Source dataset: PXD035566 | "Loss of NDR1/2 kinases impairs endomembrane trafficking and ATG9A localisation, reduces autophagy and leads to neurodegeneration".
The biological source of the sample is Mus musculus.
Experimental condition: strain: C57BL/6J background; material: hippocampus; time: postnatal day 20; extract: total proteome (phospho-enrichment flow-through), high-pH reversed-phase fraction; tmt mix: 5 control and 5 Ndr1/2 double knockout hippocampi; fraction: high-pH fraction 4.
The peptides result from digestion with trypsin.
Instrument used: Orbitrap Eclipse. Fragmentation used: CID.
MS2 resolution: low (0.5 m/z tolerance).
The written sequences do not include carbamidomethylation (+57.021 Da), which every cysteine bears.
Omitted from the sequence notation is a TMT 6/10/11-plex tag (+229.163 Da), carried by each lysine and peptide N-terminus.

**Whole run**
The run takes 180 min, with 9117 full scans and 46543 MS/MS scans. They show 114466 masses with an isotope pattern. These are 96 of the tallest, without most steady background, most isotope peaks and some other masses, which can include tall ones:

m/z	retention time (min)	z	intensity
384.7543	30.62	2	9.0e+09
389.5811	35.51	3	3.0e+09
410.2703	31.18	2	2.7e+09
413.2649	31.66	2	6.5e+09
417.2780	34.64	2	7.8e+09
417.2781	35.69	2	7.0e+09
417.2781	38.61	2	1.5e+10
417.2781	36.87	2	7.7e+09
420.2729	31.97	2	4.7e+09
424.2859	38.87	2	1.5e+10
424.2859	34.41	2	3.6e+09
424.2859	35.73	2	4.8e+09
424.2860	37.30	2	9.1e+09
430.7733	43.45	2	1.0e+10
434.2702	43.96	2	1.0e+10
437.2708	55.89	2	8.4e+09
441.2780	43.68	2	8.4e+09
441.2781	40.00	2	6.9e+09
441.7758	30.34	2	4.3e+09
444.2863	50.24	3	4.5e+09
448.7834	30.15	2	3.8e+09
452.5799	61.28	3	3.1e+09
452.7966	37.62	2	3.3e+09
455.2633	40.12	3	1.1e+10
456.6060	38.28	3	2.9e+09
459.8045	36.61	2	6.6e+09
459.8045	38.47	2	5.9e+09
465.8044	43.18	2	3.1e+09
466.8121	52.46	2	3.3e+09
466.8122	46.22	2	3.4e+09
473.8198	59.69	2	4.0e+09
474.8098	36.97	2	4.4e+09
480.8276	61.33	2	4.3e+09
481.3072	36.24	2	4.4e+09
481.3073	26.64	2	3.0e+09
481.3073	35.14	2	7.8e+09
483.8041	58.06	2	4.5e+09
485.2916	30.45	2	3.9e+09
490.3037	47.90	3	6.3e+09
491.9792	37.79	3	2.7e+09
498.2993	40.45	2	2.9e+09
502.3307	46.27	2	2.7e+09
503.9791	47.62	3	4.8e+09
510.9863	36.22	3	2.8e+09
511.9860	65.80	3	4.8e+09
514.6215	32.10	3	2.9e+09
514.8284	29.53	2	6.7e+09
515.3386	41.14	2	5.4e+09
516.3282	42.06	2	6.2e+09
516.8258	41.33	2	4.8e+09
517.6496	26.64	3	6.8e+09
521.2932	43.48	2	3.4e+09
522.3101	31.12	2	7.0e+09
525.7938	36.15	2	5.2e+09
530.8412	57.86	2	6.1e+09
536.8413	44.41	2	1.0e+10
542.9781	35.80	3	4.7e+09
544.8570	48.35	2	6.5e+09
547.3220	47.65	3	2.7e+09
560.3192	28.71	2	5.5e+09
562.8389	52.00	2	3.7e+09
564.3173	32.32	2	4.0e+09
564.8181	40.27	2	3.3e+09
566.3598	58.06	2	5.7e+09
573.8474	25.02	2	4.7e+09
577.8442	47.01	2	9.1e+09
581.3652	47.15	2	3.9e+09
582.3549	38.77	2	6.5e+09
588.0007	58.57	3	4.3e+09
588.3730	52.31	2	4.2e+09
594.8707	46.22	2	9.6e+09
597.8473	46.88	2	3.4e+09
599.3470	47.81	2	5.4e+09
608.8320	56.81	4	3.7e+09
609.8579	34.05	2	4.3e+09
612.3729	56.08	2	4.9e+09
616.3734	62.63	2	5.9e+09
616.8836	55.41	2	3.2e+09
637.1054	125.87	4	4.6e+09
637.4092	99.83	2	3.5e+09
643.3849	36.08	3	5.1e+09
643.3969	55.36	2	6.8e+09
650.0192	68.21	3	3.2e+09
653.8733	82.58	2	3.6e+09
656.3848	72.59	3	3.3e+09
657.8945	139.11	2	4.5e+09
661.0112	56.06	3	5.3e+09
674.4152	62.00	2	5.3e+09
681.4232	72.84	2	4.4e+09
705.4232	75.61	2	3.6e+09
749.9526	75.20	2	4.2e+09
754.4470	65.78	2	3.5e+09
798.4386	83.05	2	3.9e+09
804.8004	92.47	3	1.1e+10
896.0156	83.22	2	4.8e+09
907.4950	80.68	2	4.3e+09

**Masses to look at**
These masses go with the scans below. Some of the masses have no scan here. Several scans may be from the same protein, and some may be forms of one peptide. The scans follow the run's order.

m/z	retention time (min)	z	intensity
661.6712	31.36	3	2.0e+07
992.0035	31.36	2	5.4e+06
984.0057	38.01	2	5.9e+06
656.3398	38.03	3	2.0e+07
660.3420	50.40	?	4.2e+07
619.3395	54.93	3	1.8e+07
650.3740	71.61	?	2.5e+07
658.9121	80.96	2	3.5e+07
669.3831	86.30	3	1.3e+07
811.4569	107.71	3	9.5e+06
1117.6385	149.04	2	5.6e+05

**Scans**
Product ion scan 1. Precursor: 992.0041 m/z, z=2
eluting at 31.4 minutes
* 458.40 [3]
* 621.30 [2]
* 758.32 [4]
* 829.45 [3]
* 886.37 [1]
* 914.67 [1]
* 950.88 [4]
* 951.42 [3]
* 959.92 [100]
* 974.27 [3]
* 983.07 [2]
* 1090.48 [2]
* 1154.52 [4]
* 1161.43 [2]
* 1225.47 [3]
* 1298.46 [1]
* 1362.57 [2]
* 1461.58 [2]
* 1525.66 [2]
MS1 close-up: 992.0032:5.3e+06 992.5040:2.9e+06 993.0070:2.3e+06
Fragment ions:
1154.52 → y9
1225.47 → y10
1362.57 → y11
1525.66 → y12
458.40 → b2
621.30 → b3
758.32 → b4
829.45 → b5
886.37 → b6
Peptide call: VEYHAGGSTQNSM[Oxidation]K (prob. 0.90)

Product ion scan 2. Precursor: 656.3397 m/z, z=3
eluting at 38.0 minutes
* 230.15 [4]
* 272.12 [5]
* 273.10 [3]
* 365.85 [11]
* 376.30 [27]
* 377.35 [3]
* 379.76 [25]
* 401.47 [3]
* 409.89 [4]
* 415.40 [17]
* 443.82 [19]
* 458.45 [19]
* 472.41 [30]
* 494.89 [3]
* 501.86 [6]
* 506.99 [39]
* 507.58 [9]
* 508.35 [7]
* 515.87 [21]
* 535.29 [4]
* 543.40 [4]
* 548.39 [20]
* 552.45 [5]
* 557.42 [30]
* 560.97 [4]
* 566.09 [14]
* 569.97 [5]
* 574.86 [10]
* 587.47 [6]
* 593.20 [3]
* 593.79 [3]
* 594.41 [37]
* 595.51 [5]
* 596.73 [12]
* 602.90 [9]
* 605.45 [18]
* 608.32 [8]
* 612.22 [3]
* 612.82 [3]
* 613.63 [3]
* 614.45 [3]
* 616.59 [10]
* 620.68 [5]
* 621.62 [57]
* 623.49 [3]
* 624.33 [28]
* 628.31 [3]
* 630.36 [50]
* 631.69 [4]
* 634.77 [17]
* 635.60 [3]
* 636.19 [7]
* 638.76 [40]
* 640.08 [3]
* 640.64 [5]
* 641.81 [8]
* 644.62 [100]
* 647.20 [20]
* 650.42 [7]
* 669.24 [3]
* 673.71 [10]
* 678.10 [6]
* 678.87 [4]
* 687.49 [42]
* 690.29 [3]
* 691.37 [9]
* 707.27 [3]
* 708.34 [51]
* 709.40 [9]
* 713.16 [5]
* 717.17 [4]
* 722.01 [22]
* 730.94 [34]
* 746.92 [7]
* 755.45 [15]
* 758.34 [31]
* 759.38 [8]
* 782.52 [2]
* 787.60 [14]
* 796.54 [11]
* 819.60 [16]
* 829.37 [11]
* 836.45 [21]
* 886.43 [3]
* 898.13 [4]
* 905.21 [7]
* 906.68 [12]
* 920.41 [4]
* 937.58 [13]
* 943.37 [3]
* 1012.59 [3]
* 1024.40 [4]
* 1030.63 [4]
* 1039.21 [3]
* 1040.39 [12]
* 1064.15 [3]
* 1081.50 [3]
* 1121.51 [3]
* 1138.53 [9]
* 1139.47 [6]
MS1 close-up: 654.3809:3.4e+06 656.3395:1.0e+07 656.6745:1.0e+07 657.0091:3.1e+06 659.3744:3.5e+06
Relative to scan 1, this peptide measures about 16.00 Da lighter. Recurring here: that scan's b2, b4, b5 and b6. Shifted by that mass: that scan's y9 to 1138.53.
Fragment ions:
376.30 → y1
594.41 → y3
708.34 → y4
836.45 → y5
937.58 → y6
1024.40 → y7
1081.50 → y8
1138.53 → y9
569.97 → y9++
605.45 → y10++
673.71 → y11++
755.45 → y12++
458.45 → b2
758.34 → b4
379.76 → b4++
829.37 → b5
415.40 → b5++
886.43 → b6
943.37 → b7
472.41 → b7++
1030.63 → b8
515.87 → b8++
630.36 → b10++
687.49 → b11++
730.94 → b12++
796.54 → b13++
691.37 → y4-NH3
557.42 → b9-H2O++
722.01 → b12-H2O++
787.60 → b13-H2O++
443.82 → b6++ or y11-H2O+++
506.99 → b8-H2O++ or y2
377.35 → y1 isotope
595.51 → y3 isotope
709.40 → y4 isotope
759.38 → b4 isotope
1139.47 → y9 isotope
Peptide call: VEYHAGGSTQNSMK (prob. 0.99)

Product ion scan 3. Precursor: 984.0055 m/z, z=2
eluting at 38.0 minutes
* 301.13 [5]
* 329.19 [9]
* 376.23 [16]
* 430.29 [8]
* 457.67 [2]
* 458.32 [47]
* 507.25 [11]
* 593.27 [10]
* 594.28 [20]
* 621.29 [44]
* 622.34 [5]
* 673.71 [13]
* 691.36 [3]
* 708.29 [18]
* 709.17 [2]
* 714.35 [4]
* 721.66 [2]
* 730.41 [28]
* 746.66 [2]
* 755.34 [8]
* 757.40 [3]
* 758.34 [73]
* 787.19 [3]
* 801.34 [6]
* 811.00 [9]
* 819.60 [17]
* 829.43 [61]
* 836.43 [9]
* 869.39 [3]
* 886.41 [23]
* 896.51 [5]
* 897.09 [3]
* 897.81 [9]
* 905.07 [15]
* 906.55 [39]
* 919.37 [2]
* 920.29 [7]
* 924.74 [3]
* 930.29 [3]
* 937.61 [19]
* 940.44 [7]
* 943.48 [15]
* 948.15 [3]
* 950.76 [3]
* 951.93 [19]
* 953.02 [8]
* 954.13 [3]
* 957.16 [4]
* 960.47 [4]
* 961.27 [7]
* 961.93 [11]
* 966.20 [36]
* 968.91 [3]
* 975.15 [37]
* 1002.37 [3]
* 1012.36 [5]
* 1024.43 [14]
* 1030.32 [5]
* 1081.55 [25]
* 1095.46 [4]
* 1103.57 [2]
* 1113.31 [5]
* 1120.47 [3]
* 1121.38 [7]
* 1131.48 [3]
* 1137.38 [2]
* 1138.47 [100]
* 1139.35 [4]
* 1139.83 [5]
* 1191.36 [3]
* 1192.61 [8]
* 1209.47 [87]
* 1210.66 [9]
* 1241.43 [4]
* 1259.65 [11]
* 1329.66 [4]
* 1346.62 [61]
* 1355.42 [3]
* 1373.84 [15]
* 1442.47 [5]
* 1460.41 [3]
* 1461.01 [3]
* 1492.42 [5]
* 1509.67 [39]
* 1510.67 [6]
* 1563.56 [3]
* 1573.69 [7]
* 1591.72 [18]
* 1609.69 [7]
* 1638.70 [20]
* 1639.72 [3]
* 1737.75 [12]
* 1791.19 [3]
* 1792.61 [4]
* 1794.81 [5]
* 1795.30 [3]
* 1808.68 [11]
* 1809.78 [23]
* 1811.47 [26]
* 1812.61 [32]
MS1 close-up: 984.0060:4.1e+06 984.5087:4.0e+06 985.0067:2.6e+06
The same neutral mass as scan 2, at another charge and at about the same time. Shared peaks include scan 2's y4, y5, y6, y7, y8, y9, y11++ and y12++.
Fragment ions:
376.23 → y1
507.25 → y2
594.28 → y3
708.29 → y4
836.43 → y5
937.61 → y6
1024.43 → y7
1081.55 → y8
1138.47 → y9
1209.47 → y10
1346.62 → y11
673.71 → y11++
1509.67 → y12
755.34 → y12++
1638.70 → y13
329.19 → b1
458.32 → b2
621.29 → b3
758.34 → b4
829.43 → b5
886.41 → b6
943.48 → b7
1030.32 → b8
1131.48 → b9
1259.65 → b10
1591.72 → b13
691.36 → y4-NH3
919.37 → y6-H2O
1120.47 → y9-H2O
1192.61 → y10-NH3
1329.66 → y11-NH3
811.00 → y13-H2O++
869.39 → b6-NH3
1012.36 → b8-H2O
1573.69 → b13-H2O
301.13 → a1
430.29 → a2
593.27 → a3
730.41 → a4
801.34 → a5
1103.57 → a9
975.15 → p-H2O++
622.34 → b3 isotope
709.17 → y4 isotope
1139.35 → y9 isotope
1210.66 → y10 isotope
1510.67 → y12 isotope
1639.72 → y13 isotope
Peptide call: VEYHAGGSTQNSMK (prob. 0.99)

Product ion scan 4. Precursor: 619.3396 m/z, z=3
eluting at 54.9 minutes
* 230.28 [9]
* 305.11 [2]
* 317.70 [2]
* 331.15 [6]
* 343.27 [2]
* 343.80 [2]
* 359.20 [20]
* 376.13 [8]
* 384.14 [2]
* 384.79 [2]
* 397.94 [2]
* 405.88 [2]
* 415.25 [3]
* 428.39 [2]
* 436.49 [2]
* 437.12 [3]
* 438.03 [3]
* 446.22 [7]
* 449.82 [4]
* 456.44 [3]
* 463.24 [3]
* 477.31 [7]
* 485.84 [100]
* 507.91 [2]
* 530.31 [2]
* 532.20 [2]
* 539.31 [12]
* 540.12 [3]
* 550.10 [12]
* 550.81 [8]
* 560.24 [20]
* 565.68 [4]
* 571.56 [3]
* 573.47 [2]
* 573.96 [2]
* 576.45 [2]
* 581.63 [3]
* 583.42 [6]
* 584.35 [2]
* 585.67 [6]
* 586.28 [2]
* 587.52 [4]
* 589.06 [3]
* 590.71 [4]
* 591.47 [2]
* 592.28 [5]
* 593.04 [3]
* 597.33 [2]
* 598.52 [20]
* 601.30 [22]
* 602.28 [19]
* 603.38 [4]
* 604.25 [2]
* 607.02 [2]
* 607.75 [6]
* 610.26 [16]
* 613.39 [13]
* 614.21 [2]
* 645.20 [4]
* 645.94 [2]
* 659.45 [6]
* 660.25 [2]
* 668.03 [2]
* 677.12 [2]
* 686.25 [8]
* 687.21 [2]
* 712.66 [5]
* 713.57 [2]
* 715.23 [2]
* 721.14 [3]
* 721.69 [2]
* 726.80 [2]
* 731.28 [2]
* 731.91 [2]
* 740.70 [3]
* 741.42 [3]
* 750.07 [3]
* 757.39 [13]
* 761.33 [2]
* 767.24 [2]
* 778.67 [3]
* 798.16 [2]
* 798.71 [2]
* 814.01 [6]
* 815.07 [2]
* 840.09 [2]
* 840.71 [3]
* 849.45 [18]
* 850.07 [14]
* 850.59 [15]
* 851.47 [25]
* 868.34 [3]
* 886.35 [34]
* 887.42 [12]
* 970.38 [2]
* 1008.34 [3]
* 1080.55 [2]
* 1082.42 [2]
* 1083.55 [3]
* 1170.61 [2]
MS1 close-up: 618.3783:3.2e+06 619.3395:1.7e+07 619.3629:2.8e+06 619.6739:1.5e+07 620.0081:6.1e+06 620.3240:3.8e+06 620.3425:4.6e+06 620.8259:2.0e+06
Fragment ions:
376.13 → y1
539.31 → y2
686.25 → y3
757.39 → y4
886.35 → y5
415.25 → b2
970.38 → b7
485.84 → b7++
550.10 → b8++
1170.61 → b9
585.67 → b9++
359.20 → y1-NH3
868.34 → y5-H2O
1082.42 → b8-NH3
613.39 → p-H2O+++
540.12 → y2 isotope
687.21 → y3 isotope
887.42 → y5 isotope
Peptide call: ANNRVADEAFYK (prob. 0.99)

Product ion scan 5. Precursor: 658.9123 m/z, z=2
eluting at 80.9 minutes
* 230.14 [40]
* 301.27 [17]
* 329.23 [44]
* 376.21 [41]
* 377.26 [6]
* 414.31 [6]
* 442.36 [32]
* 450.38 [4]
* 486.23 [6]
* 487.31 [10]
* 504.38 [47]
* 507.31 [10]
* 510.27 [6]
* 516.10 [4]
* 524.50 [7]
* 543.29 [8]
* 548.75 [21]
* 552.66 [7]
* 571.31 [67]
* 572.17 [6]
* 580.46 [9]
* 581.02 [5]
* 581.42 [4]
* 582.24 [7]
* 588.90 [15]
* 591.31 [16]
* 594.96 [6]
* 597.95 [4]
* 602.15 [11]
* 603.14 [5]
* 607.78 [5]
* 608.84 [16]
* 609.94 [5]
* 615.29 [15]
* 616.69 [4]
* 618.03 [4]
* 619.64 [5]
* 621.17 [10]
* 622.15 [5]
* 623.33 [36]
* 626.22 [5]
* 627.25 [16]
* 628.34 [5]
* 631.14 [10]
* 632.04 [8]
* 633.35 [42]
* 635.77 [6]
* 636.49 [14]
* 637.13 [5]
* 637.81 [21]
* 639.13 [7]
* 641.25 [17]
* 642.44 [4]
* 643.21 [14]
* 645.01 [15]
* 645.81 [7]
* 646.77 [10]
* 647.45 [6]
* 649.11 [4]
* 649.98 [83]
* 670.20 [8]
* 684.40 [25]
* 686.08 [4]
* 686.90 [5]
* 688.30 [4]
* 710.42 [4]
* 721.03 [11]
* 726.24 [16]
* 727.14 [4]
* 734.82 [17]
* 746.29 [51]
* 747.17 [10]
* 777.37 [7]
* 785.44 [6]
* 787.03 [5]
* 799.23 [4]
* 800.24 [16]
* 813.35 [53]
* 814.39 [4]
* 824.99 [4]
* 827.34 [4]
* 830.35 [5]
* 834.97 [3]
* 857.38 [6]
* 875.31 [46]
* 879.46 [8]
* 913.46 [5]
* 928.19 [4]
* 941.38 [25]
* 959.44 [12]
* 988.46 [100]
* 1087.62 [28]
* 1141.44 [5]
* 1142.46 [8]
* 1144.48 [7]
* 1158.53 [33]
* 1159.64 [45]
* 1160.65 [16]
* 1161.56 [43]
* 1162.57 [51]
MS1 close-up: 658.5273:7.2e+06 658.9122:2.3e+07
Fragment ions:
376.21 → y1
504.38 → y2
633.35 → y3
746.29 → y4
875.31 → y5
988.46 → y6
329.23 → b1
442.36 → b2
571.31 → b3
684.40 → b4
813.35 → b5
941.38 → b6
487.31 → y2-NH3
615.29 → y3-H2O
857.38 → y5-H2O
301.27 → a1
414.31 → a2
543.29 → a3
785.44 → a5
649.98 → p-H2O++
377.26 → y1 isotope
572.17 → b3 isotope
747.17 → y4 isotope
814.39 → b5 isotope
Peptide call: VLELEQK (prob. 0.99)

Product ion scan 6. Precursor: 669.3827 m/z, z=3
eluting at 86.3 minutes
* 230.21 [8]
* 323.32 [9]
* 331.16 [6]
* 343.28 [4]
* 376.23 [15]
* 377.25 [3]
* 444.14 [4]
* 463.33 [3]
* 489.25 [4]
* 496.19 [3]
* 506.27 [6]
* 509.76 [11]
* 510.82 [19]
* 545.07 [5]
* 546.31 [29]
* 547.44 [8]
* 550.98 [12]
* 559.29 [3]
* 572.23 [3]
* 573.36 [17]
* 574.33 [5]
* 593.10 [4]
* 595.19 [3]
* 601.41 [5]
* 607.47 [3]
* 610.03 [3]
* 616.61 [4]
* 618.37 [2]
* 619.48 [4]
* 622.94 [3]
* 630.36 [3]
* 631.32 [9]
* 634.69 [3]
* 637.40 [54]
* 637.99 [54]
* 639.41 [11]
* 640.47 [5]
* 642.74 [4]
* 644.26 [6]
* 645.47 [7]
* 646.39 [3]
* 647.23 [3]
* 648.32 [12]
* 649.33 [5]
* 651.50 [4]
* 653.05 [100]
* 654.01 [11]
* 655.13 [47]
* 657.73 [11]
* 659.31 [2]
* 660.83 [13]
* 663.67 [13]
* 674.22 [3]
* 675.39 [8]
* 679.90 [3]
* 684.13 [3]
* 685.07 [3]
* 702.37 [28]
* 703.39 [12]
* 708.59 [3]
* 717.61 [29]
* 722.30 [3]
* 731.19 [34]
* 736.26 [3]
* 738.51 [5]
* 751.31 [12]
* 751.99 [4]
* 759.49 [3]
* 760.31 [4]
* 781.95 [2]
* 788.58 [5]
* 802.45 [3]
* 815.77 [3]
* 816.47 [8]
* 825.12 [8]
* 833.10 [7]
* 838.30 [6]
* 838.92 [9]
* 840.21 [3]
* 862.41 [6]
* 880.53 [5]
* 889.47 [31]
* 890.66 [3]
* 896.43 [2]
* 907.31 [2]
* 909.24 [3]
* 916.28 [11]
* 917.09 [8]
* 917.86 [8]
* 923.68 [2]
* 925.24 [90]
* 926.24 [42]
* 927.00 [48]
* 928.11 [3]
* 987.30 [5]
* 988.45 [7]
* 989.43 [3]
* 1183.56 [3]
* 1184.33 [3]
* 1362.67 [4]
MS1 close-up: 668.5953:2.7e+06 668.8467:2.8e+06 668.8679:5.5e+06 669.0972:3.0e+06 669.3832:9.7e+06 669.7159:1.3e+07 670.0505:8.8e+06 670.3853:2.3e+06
Fragment ions:
376.23 → y1
489.25 → y2
546.31 → y3
675.39 → y4
788.58 → y5
889.47 → y6
653.05 → y9++
717.61 → y10++
781.95 → y11++
838.92 → y12++
331.16 → b1
702.37 → b4
862.41 → b5
509.76 → b6++
731.19 → b10++
759.49 → b11++
573.36 → b3 or y8++
657.73 → b9-H2O++ or b9-NH3++
663.67 → p-H2O+++
377.25 → y1 isotope
547.44 → y3 isotope
703.39 → b4 isotope
890.66 → y6 isotope
Peptide call: TLEECRVTLEGLK (prob. 0.99)

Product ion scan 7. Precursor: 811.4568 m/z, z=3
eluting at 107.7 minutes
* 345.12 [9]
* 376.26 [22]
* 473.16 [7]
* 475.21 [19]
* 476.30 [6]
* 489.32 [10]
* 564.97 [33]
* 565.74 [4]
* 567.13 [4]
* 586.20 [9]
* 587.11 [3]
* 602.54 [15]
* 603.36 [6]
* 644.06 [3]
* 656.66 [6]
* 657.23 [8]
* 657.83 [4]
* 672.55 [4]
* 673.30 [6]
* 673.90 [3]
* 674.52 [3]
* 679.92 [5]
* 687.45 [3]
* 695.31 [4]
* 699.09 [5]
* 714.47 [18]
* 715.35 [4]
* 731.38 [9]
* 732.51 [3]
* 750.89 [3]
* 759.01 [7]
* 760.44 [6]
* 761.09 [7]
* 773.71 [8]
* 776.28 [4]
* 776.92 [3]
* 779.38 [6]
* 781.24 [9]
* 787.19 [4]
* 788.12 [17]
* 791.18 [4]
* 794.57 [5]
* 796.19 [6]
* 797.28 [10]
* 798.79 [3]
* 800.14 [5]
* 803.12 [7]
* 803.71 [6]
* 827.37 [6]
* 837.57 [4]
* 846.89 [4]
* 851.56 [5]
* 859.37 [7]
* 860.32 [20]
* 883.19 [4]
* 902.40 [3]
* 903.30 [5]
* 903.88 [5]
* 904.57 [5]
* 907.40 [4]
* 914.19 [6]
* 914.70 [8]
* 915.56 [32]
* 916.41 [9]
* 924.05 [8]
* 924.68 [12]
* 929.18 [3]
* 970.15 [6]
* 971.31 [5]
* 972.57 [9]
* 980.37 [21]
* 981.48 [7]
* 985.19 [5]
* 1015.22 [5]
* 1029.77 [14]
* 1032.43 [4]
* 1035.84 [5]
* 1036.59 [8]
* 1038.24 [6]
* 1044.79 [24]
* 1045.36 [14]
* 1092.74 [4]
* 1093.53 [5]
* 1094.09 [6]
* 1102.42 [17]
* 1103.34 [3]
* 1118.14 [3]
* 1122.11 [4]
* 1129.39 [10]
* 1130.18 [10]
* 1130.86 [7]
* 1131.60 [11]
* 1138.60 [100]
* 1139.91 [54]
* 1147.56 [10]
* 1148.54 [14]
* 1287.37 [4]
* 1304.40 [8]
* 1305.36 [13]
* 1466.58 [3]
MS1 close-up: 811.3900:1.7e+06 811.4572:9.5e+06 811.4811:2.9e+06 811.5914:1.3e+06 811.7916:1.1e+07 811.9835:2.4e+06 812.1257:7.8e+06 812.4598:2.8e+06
Fragment ions:
376.26 → y1
489.32 → y2
602.54 → y3
731.38 → y4
564.97 → y7++
679.92 → y9++
803.71 → y11++
860.32 → y12++
924.05 → y13++
980.37 → y14++
1044.79 → y15++
345.12 → b1
473.16 → b2
586.20 → b3
714.47 → b4
827.37 → b5
914.70 → b6
972.57 → b14++
587.11 → b3 isotope
603.36 → y3 isotope
715.35 → b4 isotope
732.51 → y4 isotope
Peptide call: DQLQLSCTELRQELLK (prob. 0.99)

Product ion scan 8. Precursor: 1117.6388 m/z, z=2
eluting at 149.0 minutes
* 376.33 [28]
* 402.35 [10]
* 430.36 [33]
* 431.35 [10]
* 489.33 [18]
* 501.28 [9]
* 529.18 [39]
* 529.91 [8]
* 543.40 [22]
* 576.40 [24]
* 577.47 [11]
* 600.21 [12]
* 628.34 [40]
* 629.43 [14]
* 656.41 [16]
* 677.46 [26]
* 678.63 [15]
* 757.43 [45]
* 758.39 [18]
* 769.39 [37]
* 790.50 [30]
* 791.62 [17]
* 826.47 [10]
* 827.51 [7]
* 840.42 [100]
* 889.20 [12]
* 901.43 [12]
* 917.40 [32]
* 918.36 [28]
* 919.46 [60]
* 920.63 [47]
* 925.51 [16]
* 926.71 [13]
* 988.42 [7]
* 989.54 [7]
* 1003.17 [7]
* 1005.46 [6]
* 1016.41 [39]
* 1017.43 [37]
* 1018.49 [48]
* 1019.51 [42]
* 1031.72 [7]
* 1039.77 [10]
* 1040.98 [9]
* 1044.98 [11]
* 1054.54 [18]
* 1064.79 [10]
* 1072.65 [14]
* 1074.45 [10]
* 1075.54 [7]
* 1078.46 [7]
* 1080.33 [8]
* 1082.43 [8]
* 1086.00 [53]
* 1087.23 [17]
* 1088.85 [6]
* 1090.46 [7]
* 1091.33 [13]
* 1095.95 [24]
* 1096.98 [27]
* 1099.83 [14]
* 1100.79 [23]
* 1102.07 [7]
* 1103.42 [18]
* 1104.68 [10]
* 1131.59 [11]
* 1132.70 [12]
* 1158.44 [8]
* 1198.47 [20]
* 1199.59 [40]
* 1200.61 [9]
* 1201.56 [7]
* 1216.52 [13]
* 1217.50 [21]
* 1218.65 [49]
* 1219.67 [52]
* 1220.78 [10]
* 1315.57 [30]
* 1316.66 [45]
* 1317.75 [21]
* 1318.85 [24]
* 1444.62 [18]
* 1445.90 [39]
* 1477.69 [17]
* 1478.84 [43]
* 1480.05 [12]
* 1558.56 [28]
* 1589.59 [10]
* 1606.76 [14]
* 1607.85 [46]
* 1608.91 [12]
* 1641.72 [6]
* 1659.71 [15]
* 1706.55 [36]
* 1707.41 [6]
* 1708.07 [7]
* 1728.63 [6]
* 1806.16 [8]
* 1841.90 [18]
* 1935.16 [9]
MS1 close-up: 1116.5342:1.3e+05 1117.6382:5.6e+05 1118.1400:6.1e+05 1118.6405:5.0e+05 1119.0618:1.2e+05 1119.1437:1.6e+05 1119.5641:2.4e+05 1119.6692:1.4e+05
Fragment ions:
376.33 → y1
489.33 → y2
576.40 → y3
677.46 → y4
790.50 → y5
919.46 → y6
1018.49 → y7
1131.59 → y8
1218.65 → y9
1477.69 → y11
1606.76 → y12
430.36 → b2
529.18 → b3
628.34 → b4
757.43 → b5
917.40 → b6
1016.41 → b7
1103.42 → b8
1216.52 → b9
1315.57 → b10
1444.62 → b11
901.43 → y6-H2O
1198.47 → b9-H2O
1641.72 → b13-NH3
402.35 → a2
501.28 → a3
600.21 → a4
988.42 → a7
431.35 → b2 isotope
577.47 → y3 isotope
629.43 → b4 isotope
758.39 → b5 isotope
791.62 → y5 isotope
Peptide call: AEVVECVSLVELTSLK (prob. 0.99)

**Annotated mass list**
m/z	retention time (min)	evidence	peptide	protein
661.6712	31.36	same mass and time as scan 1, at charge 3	VEYHAGGSTQNSM[Oxidation]K	Adk
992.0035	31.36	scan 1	VEYHAGGSTQNSM[Oxidation]K	Adk
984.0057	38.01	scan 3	VEYHAGGSTQNSMK	Adk
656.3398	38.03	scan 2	VEYHAGGSTQNSMK	Adk
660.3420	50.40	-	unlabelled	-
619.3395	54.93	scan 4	ANNRVADEAFYK	Clta
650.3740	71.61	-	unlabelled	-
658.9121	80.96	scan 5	VLELEQK	Specc1
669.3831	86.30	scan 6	TLEECRVTLEGLK	Specc1
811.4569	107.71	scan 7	DQLQLSCTELRQELLK	Specc1
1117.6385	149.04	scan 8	AEVVECVSLVELTSLK	Aprt

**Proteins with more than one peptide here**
- Scans 5, 6 and 7: 3 peptides of Cytospin-B (Specc1, Q5SXY1). These scans cover residues 462-468, 535-547 and 592-607 of its 1067 residues.